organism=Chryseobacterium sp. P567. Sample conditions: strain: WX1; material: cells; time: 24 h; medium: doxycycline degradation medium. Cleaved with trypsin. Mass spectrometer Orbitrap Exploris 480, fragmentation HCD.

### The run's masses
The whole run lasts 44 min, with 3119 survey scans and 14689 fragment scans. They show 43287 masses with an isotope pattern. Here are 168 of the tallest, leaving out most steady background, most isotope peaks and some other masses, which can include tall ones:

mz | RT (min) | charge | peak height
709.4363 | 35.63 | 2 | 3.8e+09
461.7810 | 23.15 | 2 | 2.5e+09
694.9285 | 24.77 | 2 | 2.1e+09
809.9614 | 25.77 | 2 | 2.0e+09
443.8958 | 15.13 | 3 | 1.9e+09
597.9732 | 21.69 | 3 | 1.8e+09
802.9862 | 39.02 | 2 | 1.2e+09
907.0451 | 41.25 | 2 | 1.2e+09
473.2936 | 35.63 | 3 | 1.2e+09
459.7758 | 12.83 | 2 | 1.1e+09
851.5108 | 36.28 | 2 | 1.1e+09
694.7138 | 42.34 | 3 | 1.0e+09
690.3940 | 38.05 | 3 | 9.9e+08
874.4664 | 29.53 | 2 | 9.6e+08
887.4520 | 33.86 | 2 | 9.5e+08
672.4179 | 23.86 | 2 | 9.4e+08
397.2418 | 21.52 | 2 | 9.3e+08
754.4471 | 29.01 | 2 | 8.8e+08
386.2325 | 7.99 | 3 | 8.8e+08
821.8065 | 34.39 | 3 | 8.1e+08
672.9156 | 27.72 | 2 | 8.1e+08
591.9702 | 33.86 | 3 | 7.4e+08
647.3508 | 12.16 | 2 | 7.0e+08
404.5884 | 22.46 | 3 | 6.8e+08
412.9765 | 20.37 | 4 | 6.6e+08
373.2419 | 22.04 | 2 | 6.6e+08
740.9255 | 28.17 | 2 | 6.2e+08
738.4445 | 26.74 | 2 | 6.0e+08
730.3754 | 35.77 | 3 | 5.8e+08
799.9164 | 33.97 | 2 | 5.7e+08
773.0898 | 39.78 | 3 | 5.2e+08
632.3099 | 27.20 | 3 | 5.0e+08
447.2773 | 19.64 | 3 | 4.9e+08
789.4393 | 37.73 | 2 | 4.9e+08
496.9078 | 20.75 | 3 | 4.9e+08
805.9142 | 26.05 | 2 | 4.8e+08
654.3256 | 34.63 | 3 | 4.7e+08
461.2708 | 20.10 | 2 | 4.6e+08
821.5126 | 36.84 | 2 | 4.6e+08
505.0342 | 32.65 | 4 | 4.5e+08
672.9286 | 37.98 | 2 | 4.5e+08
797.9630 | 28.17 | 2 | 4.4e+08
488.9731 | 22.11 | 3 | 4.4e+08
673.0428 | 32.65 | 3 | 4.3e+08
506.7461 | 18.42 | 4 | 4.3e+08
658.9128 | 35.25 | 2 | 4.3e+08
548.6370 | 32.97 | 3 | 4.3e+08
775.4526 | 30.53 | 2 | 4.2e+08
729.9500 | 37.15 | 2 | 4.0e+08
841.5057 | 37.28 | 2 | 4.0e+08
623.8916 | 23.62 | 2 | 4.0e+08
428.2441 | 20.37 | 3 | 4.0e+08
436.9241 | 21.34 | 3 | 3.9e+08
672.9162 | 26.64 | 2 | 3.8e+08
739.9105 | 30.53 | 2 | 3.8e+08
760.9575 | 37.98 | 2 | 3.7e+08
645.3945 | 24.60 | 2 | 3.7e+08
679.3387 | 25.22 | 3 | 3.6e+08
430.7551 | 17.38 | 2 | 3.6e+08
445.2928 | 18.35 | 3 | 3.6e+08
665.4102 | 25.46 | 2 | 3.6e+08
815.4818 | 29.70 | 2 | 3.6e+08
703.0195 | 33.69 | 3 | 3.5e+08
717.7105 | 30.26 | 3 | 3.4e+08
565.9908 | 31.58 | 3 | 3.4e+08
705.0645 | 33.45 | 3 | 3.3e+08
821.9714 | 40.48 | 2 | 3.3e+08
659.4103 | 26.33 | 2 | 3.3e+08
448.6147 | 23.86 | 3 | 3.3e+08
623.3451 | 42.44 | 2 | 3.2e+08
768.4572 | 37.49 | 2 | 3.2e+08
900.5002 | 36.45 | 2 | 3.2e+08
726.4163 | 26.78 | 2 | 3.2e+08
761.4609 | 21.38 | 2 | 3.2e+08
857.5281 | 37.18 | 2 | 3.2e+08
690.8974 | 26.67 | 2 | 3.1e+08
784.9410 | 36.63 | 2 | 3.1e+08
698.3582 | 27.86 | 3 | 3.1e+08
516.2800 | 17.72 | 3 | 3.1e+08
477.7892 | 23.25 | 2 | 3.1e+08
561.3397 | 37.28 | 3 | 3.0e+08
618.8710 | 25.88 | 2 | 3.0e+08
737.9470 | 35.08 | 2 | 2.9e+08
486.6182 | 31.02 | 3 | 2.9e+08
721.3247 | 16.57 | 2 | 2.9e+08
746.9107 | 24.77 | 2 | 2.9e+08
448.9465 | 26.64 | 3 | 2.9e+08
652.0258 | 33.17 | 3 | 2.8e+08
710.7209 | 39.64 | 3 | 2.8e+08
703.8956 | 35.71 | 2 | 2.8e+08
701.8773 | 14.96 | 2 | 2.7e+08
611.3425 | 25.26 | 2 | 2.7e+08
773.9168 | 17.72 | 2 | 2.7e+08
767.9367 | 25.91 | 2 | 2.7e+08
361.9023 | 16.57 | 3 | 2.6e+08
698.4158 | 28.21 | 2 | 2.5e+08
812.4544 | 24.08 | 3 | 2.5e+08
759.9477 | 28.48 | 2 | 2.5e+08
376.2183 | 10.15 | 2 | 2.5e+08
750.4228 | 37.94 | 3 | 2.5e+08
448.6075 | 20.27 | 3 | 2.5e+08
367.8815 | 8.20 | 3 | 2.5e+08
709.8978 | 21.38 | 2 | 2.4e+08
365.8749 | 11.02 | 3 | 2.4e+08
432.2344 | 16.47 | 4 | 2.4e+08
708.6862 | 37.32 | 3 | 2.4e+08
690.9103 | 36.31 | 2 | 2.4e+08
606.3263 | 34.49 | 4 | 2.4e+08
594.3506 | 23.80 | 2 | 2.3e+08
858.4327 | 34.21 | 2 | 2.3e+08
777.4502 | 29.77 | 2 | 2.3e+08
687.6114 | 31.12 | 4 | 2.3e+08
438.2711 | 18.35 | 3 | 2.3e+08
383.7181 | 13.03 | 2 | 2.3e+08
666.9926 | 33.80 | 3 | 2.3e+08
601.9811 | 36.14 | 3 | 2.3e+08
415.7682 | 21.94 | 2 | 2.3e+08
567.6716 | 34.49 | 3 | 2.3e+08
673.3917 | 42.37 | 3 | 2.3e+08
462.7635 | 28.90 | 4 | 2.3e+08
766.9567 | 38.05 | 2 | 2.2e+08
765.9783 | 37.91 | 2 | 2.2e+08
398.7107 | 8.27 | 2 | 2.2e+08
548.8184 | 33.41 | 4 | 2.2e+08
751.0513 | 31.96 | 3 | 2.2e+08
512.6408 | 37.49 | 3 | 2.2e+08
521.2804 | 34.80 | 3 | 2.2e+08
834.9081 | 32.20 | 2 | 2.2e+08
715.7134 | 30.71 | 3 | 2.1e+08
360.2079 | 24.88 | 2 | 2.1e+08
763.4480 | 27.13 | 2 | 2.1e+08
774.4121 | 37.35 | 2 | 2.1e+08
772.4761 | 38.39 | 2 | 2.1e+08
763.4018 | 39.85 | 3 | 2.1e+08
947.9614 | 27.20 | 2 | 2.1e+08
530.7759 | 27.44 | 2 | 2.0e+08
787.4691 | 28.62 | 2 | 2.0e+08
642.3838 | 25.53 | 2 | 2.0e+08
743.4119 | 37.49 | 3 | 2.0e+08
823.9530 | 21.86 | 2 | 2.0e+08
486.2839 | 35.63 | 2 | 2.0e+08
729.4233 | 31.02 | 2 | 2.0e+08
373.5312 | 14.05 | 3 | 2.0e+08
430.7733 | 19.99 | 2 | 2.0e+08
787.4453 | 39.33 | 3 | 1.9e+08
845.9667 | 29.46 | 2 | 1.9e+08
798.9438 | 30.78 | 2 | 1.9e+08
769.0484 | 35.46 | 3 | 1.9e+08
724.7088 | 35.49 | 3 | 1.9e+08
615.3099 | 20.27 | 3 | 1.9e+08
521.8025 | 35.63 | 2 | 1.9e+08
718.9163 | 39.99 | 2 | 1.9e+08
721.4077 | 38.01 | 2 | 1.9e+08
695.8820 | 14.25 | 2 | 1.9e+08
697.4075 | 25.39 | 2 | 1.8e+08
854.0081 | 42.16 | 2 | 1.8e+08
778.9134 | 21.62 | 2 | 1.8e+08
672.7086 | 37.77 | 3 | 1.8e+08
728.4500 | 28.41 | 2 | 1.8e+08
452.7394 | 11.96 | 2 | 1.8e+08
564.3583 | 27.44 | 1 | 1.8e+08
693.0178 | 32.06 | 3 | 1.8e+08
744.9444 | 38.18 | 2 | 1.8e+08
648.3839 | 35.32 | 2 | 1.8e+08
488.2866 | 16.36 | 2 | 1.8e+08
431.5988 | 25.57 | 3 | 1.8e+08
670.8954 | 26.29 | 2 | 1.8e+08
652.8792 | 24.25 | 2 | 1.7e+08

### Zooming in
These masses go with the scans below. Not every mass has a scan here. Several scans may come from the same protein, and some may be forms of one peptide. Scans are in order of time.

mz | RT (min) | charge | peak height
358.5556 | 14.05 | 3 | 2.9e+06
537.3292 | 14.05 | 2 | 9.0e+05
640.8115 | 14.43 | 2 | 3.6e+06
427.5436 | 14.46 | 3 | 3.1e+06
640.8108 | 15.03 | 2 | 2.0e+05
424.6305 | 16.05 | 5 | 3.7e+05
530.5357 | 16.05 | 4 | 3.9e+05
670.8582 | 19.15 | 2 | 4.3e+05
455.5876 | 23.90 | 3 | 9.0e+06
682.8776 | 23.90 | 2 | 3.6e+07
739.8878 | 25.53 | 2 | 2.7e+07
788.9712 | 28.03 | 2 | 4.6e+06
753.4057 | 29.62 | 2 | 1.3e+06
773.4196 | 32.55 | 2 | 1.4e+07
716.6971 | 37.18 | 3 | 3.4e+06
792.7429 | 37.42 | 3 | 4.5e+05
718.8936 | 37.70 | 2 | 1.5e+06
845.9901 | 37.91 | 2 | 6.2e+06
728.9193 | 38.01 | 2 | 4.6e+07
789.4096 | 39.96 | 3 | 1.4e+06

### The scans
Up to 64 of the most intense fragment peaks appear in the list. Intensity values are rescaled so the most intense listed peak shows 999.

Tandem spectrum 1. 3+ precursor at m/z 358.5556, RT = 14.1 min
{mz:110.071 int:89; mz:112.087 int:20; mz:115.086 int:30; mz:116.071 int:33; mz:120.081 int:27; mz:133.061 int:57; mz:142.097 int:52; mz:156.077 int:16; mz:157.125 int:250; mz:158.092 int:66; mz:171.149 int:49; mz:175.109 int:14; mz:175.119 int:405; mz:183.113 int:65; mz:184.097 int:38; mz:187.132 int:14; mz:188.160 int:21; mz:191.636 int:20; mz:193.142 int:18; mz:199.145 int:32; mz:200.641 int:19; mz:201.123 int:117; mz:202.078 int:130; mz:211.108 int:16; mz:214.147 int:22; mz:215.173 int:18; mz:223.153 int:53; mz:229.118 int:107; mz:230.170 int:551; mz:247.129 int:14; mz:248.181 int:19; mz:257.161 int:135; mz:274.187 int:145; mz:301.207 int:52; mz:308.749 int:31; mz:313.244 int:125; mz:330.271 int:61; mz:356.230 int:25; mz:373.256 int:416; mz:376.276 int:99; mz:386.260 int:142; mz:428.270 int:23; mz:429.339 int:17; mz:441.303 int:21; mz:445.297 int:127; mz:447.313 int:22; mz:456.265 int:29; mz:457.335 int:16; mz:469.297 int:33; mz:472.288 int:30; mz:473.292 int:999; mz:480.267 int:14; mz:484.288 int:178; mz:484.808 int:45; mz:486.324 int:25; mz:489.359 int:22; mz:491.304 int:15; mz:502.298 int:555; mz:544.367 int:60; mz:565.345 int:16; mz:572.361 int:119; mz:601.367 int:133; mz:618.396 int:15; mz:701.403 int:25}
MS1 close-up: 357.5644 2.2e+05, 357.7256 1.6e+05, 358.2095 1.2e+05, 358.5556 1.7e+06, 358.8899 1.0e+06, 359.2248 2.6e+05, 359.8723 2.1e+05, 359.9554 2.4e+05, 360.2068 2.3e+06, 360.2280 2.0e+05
Shortlist: {"DK[TMT6plex]VEVVR": "secure"}
Peak annotations:
112.09: immonium R-NH3
158.09: y1-NH3
171.15: VV-CO internal
175.12: y1
187.13: y3++
199.15: VV internal
201.12: VE-CO internal
211.11: VE-H2O internal
229.12: VE internal
230.17: whole tag
257.16: y2-NH3
274.19: y2
356.23: y3-NH3
373.26: y3
429.34: K[TMT6plex]V-CO internal
445.30: a2
456.27: b2-NH3
457.34: K[TMT6plex]V internal
473.29: b2
484.29: y4-H2O
502.30: y4
544.37: a3
572.36: b3
601.37: y5
701.40: b4

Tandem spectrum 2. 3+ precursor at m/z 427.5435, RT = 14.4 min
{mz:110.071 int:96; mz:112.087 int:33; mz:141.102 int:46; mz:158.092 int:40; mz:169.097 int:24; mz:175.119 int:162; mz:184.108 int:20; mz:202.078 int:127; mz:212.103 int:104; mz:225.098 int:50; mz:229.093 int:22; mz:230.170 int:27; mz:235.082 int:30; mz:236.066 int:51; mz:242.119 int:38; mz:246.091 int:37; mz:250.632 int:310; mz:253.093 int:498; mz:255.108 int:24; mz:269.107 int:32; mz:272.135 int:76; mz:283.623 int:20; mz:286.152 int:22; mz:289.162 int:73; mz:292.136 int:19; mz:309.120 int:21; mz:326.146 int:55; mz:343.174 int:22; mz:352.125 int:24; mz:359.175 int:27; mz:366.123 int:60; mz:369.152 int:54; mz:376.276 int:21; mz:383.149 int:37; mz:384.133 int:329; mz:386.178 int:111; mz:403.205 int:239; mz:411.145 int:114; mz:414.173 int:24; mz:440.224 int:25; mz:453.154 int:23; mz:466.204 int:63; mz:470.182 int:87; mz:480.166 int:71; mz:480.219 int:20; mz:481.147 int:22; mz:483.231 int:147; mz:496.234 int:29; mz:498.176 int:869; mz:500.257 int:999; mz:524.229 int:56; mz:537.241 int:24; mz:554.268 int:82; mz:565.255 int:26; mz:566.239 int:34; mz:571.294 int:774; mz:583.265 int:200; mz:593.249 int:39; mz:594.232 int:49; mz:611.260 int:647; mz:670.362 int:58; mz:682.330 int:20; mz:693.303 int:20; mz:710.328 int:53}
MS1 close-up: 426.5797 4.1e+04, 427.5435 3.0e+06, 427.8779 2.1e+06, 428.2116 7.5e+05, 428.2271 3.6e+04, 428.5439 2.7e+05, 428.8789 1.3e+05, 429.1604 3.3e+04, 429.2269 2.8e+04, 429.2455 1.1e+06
Shortlist: {"DHMNLVAPNNR": "secure"}
Peak annotations:
110.07: immonium H
112.09: immonium R-NH3
141.10: AP-CO internal
158.09: y1-NH3
169.10: AP internal
175.12: y1
184.11: PN-CO internal
212.10: PN internal
225.10: a2
229.09: NN internal
235.08: b2-H2O
242.12: y4-NH3++
246.09: MN internal
250.63: y4++
253.09: b2
269.11: HM internal
272.14: y2-NH3
286.15: y5++
289.16: y2
326.15: PNN internal
359.18: MNL internal
366.12: b3-H2O
383.15: HMN internal
384.13: b3
386.18: y3-NH3
403.21: y3
470.18: a4
480.17: b4-H2O
481.15: b4-NH3
483.23: y4-NH3
496.23: HMNL internal
498.18: b4
500.26: y4
554.27: y5-NH3
571.29: y5
583.27: a5
593.25: b5-H2O
594.23: b5-NH3
611.26: b5
670.36: y6
682.33: a6
693.30: b6-NH3
710.33: b6

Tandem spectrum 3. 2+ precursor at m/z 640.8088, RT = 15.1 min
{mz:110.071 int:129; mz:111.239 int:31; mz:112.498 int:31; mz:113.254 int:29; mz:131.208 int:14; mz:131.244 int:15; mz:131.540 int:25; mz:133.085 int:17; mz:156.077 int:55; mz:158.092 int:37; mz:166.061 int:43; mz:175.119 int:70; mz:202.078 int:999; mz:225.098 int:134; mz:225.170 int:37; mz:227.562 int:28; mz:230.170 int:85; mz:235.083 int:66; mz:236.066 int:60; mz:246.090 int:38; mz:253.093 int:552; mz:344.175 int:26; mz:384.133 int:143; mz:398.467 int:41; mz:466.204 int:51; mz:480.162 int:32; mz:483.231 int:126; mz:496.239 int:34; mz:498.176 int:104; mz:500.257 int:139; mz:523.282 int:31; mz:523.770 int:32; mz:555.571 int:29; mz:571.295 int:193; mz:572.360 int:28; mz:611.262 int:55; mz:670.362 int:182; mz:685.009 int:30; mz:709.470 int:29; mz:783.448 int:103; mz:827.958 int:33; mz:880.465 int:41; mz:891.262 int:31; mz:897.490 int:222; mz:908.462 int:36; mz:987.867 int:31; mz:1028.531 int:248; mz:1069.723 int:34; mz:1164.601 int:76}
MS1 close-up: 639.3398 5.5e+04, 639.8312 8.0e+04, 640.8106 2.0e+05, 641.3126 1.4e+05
The same neutral mass as scan 2, at another charge. Recurring here: that scan's b2, b3, b4, b5, y1, y4, y5 and y6.
Shortlist: {"DHMNLVAPNNR": "secure"}
Peak annotations:
110.07: immonium H
158.09: y1-NH3
175.12: y1
225.10: a2
235.08: b2-H2O
246.09: MN internal
253.09: b2
384.13: b3
480.16: b4-H2O
483.23: y4-NH3
498.18: b4
500.26: y4
571.30: y5
611.26: b5
670.36: y6
783.45: y7
880.47: y8-NH3
897.49: y8
1028.53: y9

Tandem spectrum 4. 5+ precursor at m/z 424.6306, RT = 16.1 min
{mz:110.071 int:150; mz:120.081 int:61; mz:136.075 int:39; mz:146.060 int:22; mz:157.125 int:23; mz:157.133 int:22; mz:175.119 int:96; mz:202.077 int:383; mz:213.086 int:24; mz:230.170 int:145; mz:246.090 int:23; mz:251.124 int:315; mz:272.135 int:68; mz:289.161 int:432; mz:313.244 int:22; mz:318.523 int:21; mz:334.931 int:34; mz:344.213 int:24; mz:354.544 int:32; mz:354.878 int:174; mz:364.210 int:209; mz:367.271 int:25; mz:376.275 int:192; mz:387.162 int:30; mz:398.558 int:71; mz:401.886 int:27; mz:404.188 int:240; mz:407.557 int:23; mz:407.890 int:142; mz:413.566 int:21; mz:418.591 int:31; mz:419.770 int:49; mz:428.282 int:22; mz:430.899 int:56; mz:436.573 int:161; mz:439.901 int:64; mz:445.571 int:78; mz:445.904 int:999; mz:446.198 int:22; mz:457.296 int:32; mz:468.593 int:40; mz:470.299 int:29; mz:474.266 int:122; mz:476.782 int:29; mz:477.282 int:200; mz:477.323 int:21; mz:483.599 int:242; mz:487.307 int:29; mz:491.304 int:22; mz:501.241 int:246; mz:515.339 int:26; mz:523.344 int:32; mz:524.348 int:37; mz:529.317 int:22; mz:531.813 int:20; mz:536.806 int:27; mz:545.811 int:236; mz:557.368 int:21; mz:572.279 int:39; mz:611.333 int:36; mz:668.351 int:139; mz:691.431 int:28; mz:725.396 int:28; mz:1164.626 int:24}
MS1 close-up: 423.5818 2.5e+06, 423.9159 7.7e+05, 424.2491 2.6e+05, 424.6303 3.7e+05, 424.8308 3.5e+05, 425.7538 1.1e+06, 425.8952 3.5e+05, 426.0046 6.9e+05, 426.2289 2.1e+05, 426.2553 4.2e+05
Shortlist: {"[TMT6plex]-NHK[TMT6plex]DHMNLVAPN[Deamidated]NR": "secure"}
Peak annotations:
110.07: immonium H
175.12: y1
213.09: PN[Deamidated] internal
230.17: whole tag
246.09: MN internal
251.12: y4++
272.14: y2-NH3
289.16: y2
318.52: b4+++
344.21: b1
364.21: b5+++
387.16: y3-NH3
404.19: y3
407.89: b6+++
419.77: b3++
445.90: b7+++
477.28: b4++
483.60: b8+++
501.24: y4
536.81: b5-H2O++
545.81: b5++
572.28: y5
611.33: b6++
668.35: b7++

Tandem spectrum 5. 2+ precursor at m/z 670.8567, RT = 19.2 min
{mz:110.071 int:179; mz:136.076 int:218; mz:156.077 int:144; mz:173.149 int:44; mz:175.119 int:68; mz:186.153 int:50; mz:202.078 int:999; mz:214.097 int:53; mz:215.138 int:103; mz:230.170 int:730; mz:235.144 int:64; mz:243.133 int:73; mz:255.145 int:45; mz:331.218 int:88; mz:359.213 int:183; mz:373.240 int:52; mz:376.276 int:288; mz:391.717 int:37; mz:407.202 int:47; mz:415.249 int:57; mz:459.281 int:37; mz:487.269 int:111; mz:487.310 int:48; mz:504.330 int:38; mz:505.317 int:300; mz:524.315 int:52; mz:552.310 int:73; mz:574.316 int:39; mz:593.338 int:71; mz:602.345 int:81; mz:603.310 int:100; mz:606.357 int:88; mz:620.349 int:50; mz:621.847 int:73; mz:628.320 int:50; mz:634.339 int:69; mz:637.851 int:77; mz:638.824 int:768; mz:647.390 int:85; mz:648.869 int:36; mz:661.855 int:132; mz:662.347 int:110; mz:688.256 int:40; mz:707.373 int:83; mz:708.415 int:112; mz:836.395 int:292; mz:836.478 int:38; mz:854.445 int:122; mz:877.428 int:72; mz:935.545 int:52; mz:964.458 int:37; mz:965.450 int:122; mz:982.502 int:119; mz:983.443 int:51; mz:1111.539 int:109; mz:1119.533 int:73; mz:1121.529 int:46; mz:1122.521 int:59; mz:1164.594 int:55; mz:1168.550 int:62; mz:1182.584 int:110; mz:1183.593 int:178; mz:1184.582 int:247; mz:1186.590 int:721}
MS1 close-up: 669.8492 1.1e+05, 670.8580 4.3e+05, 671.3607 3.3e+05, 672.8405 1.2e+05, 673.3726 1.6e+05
Shortlist: {"[TMT6plex]-EQFSDEK[TMT6plex]": "secure"}
Peak annotations:
230.17: whole tag
331.22: a1
359.21: b1
376.28: y1
459.28: a2
487.27: b2
487.31: y2-H2O
505.32: y2
603.31: y3-NH3
620.35: y3
634.34: b3
661.86: prec-H2O++
662.35: prec-NH3++
707.37: y4
836.40: b5
854.45: y5
965.45: b6
982.50: y6

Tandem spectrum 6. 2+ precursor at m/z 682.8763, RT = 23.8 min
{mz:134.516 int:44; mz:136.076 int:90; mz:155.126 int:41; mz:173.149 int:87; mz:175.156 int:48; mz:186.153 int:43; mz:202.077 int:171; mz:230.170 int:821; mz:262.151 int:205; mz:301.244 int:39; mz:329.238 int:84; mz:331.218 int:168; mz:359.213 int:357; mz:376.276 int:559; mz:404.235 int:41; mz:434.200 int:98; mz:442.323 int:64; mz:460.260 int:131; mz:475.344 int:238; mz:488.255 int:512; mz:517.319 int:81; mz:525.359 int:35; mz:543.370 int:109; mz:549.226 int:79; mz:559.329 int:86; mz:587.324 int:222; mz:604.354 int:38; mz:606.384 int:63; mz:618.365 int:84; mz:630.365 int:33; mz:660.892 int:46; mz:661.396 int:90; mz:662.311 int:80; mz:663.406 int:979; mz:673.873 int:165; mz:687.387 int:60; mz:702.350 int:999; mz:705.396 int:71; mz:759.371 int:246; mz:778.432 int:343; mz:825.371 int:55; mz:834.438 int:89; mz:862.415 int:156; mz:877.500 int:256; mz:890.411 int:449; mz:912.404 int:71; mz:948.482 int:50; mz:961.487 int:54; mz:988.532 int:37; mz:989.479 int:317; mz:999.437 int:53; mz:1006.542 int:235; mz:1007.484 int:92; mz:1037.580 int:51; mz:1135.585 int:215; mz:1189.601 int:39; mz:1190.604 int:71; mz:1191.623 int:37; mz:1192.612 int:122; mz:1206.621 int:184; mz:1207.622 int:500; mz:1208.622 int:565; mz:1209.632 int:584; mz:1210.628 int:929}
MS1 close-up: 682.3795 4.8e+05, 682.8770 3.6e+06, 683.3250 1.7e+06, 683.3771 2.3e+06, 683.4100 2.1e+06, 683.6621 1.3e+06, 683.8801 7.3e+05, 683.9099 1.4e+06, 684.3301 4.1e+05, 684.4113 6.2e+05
Shortlist: {"[TMT6plex]-EEVDGMVK[TMT6plex]": "secure"}
Peak annotations:
230.17: whole tag
331.22: a1
359.21: b1
376.28: y1
460.26: a2
475.34: y2
488.26: b2
559.33: a3
587.32: b3
606.38: y3
663.41: y4
673.87: prec-H2O++
702.35: b4
759.37: b5
778.43: y5
862.42: a6
877.50: y6
890.41: b6
961.49: a7
988.53: y7-H2O
989.48: b7
1006.54: y7

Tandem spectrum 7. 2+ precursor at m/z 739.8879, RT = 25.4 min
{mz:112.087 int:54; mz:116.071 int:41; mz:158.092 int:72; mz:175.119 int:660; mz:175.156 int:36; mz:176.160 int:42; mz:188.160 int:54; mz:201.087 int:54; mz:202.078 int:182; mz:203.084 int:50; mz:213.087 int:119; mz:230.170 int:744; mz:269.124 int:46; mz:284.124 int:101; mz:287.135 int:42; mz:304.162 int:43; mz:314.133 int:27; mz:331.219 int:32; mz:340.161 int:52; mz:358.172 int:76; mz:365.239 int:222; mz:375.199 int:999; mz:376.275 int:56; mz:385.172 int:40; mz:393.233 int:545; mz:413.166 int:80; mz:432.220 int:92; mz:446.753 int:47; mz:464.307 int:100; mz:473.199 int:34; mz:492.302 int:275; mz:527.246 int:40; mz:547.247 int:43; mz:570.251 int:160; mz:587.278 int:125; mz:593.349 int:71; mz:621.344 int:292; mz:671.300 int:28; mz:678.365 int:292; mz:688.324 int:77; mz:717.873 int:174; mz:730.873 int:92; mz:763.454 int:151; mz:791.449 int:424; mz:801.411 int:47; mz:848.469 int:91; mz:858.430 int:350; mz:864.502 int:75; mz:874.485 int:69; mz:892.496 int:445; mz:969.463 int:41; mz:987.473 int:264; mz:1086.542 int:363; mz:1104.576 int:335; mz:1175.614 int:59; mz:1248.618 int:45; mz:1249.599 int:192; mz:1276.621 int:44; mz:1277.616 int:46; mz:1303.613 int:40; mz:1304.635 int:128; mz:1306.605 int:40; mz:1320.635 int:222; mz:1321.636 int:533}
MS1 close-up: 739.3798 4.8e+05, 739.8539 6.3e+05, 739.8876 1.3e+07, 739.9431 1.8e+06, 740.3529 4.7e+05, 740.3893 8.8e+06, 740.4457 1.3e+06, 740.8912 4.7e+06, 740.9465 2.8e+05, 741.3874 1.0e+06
Shortlist: {"[TMT6plex]-YVEGLTPDAER": "secure"}
Peak annotations:
112.09: immonium R-NH3
158.09: y1-NH3
175.12: y1
201.09: AE internal
213.09: PD internal
230.17: whole tag
284.12: PDA internal
287.14: y2-NH3
304.16: y2
314.13: TPD internal
358.17: y3-NH3
365.24: a1
375.20: y3
385.17: TPDA internal
393.23: b1
413.17: PDAE internal
464.31: a2
473.20: y4-NH3
492.30: b2
570.25: y5-NH3
587.28: y5
593.35: a3
621.34: b3
671.30: y6-NH3
678.37: b4
688.32: y6
763.45: a5
791.45: b5
801.41: y7
858.43: y8
864.50: a6
874.49: b6-H2O
892.50: b6
969.46: y9-H2O
987.47: y9
1086.54: y10
1104.58: b8
1175.61: b9

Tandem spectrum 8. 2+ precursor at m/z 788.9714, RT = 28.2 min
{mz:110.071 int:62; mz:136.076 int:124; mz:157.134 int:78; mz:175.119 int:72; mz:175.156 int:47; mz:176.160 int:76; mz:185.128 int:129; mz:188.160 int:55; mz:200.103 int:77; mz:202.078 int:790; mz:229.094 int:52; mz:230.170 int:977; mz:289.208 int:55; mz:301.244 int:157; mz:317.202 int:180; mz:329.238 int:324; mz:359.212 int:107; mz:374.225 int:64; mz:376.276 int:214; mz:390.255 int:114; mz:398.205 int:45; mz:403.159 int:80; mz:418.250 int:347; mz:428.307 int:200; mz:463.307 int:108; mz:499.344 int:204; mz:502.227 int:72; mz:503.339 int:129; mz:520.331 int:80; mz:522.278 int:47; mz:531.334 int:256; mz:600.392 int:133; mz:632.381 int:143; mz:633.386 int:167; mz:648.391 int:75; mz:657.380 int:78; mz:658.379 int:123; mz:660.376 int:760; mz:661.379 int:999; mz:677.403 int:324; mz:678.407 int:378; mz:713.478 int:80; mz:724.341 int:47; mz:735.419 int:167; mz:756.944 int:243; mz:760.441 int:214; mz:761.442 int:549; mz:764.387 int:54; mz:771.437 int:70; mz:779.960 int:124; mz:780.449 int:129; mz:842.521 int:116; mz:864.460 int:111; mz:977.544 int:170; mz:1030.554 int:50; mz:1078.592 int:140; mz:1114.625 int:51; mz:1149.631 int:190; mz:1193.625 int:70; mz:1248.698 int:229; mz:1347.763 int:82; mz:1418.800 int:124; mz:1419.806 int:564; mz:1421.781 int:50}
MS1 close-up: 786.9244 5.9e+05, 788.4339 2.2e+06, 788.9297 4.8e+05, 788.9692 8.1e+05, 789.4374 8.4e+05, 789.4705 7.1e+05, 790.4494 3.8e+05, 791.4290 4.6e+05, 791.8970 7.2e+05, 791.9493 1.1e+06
Shortlist: {"[TMT6plex]-VVATLQ[Deamidated]SGQSK[TMT6plex]": "secure"}
Peak annotations:
230.17: whole tag
301.24: a1
329.24: b1
376.28: y1
428.31: b2
463.31: y2
499.34: b3
600.39: b4
648.39: y4
713.48: b5
735.42: y5
779.96: prec-H2O++
780.45: prec-NH3++
842.52: b6
864.46: y6
977.54: y7
1078.59: y8
1114.63: b9
1149.63: y9
1248.70: y10

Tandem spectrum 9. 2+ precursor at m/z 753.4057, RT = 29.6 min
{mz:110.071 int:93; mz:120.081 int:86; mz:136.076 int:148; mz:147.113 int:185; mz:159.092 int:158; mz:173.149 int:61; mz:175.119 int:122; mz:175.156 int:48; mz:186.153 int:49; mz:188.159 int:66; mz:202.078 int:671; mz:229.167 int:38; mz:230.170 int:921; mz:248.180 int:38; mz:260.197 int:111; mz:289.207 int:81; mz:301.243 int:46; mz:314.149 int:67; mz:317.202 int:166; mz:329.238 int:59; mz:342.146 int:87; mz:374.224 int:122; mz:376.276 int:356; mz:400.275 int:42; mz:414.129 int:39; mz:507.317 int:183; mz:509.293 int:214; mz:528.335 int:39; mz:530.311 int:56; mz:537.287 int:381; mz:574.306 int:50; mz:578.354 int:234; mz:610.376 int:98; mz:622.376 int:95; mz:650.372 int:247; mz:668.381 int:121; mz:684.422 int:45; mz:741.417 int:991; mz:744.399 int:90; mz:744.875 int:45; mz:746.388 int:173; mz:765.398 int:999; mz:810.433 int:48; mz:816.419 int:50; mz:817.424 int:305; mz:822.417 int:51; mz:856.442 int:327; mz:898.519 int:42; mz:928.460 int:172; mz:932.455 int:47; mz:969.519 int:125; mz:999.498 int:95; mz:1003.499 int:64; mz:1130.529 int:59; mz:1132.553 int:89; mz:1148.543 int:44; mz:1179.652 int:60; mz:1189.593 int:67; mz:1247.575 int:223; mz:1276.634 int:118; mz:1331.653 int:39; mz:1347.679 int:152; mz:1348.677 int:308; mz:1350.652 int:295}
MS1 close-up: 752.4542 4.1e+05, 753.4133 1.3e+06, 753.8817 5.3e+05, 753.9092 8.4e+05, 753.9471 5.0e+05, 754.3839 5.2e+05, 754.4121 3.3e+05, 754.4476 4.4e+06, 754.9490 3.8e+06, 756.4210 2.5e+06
Shortlist: {"[TMT6plex]-SGYLN[Deamidated]YAMK[TMT6plex]": "secure"}
Peak annotations:
136.08: immonium Y
230.17: whole tag
289.21: a1
317.20: b1
374.22: b2
376.28: y1
507.32: y2
509.29: a3
537.29: b3
578.35: y3
622.38: a4
650.37: b4
741.42: y4
744.40: prec-H2O++
765.40: b5
856.44: y5
928.46: b6
969.52: y6
999.50: b7
1130.53: b8

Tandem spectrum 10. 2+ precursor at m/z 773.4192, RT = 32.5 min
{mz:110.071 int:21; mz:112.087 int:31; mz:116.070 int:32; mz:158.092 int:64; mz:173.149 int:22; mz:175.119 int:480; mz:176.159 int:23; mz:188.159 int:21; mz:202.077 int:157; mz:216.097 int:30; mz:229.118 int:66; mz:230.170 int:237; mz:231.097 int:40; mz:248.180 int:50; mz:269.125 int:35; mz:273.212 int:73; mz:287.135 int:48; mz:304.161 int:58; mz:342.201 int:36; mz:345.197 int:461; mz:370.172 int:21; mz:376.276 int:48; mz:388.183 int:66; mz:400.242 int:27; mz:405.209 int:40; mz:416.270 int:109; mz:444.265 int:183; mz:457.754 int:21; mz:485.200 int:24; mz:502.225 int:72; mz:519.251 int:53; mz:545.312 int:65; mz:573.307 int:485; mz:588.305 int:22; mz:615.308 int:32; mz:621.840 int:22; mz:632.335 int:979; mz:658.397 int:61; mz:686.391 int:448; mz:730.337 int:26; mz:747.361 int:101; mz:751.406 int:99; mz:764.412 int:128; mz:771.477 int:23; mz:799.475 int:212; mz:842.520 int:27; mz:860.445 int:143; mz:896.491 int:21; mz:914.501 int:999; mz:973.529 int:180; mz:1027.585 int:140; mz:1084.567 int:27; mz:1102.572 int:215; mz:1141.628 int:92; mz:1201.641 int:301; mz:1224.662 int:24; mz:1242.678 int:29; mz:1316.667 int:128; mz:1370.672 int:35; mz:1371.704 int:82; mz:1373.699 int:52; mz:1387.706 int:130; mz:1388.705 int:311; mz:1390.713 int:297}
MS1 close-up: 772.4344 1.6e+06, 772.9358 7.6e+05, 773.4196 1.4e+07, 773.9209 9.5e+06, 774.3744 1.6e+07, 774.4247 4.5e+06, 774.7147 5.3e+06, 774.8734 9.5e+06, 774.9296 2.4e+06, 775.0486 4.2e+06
Shortlist: {"[TMT6plex]-DVEIIDINTER": "secure"}
Peak annotations:
112.09: immonium R-NH3
158.09: y1-NH3
175.12: y1
216.10: NT internal
229.12: VE internal
230.17: whole tag
231.10: TE internal
287.14: y2-NH3
304.16: y2
342.20: VEI internal
345.20: b1
388.18: y3-NH3
405.21: y3
416.27: a2
444.27: b2
502.23: y4-NH3
519.25: y4
545.31: a3
573.31: b3
615.31: y5-NH3
632.34: y5
658.40: a4
686.39: b4
730.34: y6-NH3
747.36: y6
764.41: prec-H2O++
771.48: a5
799.48: b5
860.45: y7
896.49: b6-H2O
914.50: b6
973.53: y8
1027.59: b7
1084.57: y9-H2O
1102.57: y9
1141.63: b8
1201.64: y10
1224.66: b9-H2O
1242.68: b9

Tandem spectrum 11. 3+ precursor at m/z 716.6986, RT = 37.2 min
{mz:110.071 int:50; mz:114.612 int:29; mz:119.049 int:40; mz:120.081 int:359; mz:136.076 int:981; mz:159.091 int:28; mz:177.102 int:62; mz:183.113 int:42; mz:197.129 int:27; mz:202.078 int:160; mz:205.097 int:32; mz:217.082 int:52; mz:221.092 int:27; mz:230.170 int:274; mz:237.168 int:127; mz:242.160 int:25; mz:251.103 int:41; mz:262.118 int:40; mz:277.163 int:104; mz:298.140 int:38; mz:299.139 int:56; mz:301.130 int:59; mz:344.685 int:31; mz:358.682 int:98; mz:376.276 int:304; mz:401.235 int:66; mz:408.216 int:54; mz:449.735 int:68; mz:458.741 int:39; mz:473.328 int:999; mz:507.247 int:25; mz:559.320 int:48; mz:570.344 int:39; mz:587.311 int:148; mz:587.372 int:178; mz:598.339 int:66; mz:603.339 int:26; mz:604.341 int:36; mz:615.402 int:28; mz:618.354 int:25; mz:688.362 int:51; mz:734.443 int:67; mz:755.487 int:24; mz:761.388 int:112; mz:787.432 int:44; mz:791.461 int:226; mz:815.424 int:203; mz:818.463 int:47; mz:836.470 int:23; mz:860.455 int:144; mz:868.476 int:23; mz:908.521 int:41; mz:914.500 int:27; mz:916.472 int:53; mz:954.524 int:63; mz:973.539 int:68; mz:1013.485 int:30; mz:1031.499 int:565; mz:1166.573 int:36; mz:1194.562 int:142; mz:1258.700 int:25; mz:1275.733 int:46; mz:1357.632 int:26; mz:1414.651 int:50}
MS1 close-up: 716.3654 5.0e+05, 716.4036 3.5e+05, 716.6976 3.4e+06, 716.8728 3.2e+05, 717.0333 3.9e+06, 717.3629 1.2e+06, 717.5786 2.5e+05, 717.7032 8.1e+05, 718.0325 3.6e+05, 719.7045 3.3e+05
Shortlist: {"[TMT6plex]-GNWEVTDYYGFNPK[TMT6plex]": "secure"}
Peak annotations:
120.08: immonium F
136.08: immonium Y
159.09: immonium W
177.10: GF-CO internal
205.10: GF internal
217.08: TD internal
221.09: YG internal
230.17: whole tag
237.17: y2++
262.12: FN internal
301.13: NW internal
376.28: y1
401.24: b2
473.33: y2
559.32: a3
570.34: y3-NH3
587.31: b3
587.37: y3
734.44: y4
787.43: a5
791.46: y5
815.42: b5
916.47: b6
954.52: y6
1013.49: b7-H2O
1031.50: b7
1166.57: a8
1194.56: b8
1357.63: b9
1414.65: b10

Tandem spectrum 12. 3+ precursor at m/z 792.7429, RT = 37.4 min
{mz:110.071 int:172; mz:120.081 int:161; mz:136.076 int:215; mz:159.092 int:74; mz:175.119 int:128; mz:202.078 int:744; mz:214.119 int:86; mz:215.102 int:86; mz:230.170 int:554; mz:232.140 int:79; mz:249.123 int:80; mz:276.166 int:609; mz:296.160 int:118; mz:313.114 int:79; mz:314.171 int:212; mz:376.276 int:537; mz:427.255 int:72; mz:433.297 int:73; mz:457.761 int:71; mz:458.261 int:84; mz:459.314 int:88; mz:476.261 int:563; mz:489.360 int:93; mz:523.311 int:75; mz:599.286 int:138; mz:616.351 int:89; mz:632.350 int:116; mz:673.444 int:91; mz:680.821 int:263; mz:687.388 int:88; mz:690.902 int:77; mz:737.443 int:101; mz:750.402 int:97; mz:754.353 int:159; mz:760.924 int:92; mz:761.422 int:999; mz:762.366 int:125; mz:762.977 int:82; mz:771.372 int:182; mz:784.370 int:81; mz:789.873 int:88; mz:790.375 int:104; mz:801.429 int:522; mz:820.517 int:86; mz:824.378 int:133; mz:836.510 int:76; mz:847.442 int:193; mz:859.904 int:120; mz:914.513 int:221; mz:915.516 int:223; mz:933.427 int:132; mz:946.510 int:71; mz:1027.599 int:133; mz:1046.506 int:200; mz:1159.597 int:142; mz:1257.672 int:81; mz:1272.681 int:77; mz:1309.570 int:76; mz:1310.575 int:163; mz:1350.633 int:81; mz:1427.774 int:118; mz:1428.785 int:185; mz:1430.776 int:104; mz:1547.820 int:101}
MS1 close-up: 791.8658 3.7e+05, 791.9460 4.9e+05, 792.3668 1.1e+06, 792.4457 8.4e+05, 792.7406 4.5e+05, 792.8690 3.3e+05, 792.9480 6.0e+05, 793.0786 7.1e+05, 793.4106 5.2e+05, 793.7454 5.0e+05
Shortlist: {"[TMT6plex]-AEVSANIIDQC[Carbamidomethyl]VSQGVPFGR": "secure"}
Peak annotations:
120.08: immonium F
175.12: y1
230.17: whole tag
232.14: y2
476.26: y4
616.35: b4
632.35: y6
687.39: b5
801.43: b6
847.44: y8
914.51: b7
915.52: b7 isotope
946.51: y9
1027.60: b8

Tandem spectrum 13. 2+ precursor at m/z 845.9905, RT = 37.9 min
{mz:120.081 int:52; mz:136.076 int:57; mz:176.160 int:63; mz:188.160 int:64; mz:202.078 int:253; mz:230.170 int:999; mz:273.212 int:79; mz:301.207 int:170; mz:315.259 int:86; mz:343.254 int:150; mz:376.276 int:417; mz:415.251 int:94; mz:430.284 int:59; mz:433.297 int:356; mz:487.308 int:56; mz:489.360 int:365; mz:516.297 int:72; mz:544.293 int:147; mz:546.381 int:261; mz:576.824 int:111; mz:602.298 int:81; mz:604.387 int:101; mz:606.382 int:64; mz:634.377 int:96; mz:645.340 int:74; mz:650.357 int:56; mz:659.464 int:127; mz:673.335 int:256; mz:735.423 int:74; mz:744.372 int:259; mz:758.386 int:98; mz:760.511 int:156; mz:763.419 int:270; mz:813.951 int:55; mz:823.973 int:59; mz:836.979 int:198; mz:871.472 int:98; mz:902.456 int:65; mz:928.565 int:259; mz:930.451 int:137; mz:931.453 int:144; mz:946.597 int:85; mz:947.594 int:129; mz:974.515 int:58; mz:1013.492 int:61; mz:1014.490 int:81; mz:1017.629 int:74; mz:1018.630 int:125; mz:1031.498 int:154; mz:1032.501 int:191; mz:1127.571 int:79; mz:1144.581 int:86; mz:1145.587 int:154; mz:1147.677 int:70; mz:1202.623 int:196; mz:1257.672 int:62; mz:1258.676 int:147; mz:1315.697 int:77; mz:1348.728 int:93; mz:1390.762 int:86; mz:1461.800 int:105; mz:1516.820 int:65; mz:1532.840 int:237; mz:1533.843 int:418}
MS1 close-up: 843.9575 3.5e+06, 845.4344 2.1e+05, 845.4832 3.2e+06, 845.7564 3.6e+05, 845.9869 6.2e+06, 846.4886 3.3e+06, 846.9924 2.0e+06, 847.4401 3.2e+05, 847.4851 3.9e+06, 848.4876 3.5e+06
Shortlist: {"[TMT6plex]-LSGFEPNIDIK[TMT6plex]": "secure"}
Peak annotations:
120.08: immonium F
230.17: whole tag
315.26: a1
343.25: b1
376.28: y1
430.28: b2
487.31: b3
489.36: y2
604.39: y3
606.38: a4
634.38: b4
735.42: a5
763.42: b5
836.98: prec-H2O++
928.57: y6
974.52: b7
1202.62: b9
1348.73: y10
Likely also present: [TMT6plex]-ANEEAWTILGK[TMT6plex] [z=2] - b2 415.25, y2 433.30, b3 544.29, y3 546.38, y4 659.46, b4 673.34, b5 744.37, y5 760.51, b6 930.45, y6 946.60, y7 1017.63, b7 1031.50, b8 1144.58, b9 1257.67

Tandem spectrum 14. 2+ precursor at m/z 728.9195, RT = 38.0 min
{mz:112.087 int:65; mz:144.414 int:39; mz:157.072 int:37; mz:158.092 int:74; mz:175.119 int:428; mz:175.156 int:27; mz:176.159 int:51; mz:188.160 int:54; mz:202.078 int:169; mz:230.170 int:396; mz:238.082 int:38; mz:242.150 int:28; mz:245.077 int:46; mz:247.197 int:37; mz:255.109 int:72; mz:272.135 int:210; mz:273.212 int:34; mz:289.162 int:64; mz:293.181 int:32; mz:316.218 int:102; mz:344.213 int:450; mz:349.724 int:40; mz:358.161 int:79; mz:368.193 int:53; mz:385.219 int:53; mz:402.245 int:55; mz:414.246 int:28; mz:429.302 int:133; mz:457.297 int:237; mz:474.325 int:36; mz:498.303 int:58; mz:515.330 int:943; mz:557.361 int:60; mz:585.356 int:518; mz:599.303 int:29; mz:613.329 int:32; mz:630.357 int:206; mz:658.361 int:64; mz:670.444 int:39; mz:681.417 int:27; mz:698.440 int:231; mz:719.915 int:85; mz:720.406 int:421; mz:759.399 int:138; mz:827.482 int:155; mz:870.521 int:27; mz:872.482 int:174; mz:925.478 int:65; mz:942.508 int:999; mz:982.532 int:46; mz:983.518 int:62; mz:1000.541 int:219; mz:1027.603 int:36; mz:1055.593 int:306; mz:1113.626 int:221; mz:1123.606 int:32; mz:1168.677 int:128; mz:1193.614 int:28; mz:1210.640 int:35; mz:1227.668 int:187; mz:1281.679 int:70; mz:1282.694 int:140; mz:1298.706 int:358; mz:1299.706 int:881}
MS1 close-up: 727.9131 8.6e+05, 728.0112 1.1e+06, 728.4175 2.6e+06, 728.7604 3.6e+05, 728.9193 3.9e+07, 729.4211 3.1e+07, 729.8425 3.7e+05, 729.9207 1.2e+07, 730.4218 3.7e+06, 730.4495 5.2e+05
Shortlist: {"[TMT6plex]-NLQIEDLLNR": "secure"}
Peak annotations:
112.09: immonium R-NH3
158.09: y1-NH3
175.12: y1
230.17: whole tag
242.15: LQ internal
245.08: ED internal
272.14: y2-NH3
289.16: y2
316.22: a1
344.21: b1
358.16: IED internal
385.22: y3-NH3
402.25: y3
429.30: a2
457.30: b2
498.30: y4-NH3
515.33: y4
557.36: a3
585.36: b3
613.33: y5-NH3
630.36: y5
670.44: a4
681.42: b4-NH3
698.44: b4
719.92: prec-H2O++
720.41: prec-NH3++
759.40: y6
827.48: b5
872.48: y7
925.48: b6-NH3
942.51: b6
982.53: y8-H2O
983.52: y8-NH3
1000.54: y8
1027.60: a7
1055.59: b7
1113.63: y9
1168.68: b8

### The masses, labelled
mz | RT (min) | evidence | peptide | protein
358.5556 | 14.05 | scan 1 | DK[TMT6plex]VEVVR | Polysaccharide biosynthesis protein (A0A411DJQ9)
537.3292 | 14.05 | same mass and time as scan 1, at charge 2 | DK[TMT6plex]VEVVR | Polysaccharide biosynthesis protein (A0A411DJQ9)
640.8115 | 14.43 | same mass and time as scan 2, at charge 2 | DHMNLVAPNNR | succinate dehydrogenase (A0A411DI48)
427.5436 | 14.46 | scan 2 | DHMNLVAPNNR | succinate dehydrogenase (A0A411DI48)
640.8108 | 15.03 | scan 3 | DHMNLVAPNNR | succinate dehydrogenase (A0A411DI48)
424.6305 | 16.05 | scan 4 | [TMT6plex]-NHK[TMT6plex]DHMNLVAPN[Deamidated]NR | succinate dehydrogenase (A0A411DI48)
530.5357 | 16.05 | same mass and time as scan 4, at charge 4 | [TMT6plex]-NHK[TMT6plex]DHMNLVAPN[Deamidated]NR | succinate dehydrogenase (A0A411DI48)
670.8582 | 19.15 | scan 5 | [TMT6plex]-EQFSDEK[TMT6plex] | Glyoxalase/bleomycin resistance/extradiol dioxygenase family protein (A0A411DMD9)
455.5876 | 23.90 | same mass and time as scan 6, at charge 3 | [TMT6plex]-EEVDGMVK[TMT6plex] | Glyoxalase/bleomycin resistance/extradiol dioxygenase family protein (A0A411DMD9)
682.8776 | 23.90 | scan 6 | [TMT6plex]-EEVDGMVK[TMT6plex] | Glyoxalase/bleomycin resistance/extradiol dioxygenase family protein (A0A411DMD9)
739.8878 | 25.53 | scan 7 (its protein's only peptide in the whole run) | [TMT6plex]-YVEGLTPDAER | Succinate dehydrogenase cytochrome b subunit (A0A411DI09) (rests on one peptide)
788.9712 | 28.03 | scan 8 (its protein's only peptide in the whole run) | [TMT6plex]-VVATLQ[Deamidated]SGQSK[TMT6plex] | DUF4295 domain-containing protein (A0A411DK50) (rests on one peptide)
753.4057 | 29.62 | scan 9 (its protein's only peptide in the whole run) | [TMT6plex]-SGYLN[Deamidated]YAMK[TMT6plex] | Uncharacterized protein (A0A1Z3VXS5) (rests on one peptide)
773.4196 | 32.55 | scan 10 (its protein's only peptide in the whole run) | [TMT6plex]-DVEIIDINTER | Glycosyltransferase (A0A411DQD9) (rests on one peptide)
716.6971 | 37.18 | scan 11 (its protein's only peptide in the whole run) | [TMT6plex]-GNWEVTDYYGFNPK[TMT6plex] | S9 family peptidase (A0A411DPV5) (rests on one peptide)
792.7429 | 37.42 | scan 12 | [TMT6plex]-AEVSANIIDQC[Carbamidomethyl]VSQGVPFGR | succinate dehydrogenase (A0A411DI48)
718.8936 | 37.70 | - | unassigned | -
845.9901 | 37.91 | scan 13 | [TMT6plex]-LSGFEPNIDIK[TMT6plex] | Polysaccharide biosynthesis protein (A0A411DJQ9)
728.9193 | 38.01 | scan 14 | [TMT6plex]-NLQIEDLLNR | Polysaccharide biosynthesis protein (A0A411DJQ9)
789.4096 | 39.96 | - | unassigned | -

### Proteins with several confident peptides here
- Scans 1, 13 and 14: 3 peptides of Polysaccharide biosynthesis protein (EU348_05115, A0A411DJQ9, Chryseobacterium indologenes). These scans cover residues 278-287, 546-556 and 615-621 of its 642 residues.
- Scans 2, 3, 4 and 12: 3 peptides of succinate dehydrogenase (EU348_02085, A0A411DI48, Chryseobacterium indologenes). These scans cover residues 19-32 and 118-137 of its 670 residues.
- Scans 5 and 6: 2 peptides of Glyoxalase/bleomycin resistance/extradiol dioxygenase family protein (EU348_09750, A0A411DMD9, Chryseobacterium indologenes). These scans cover residues 31-37 and 84-91 of its 136 residues.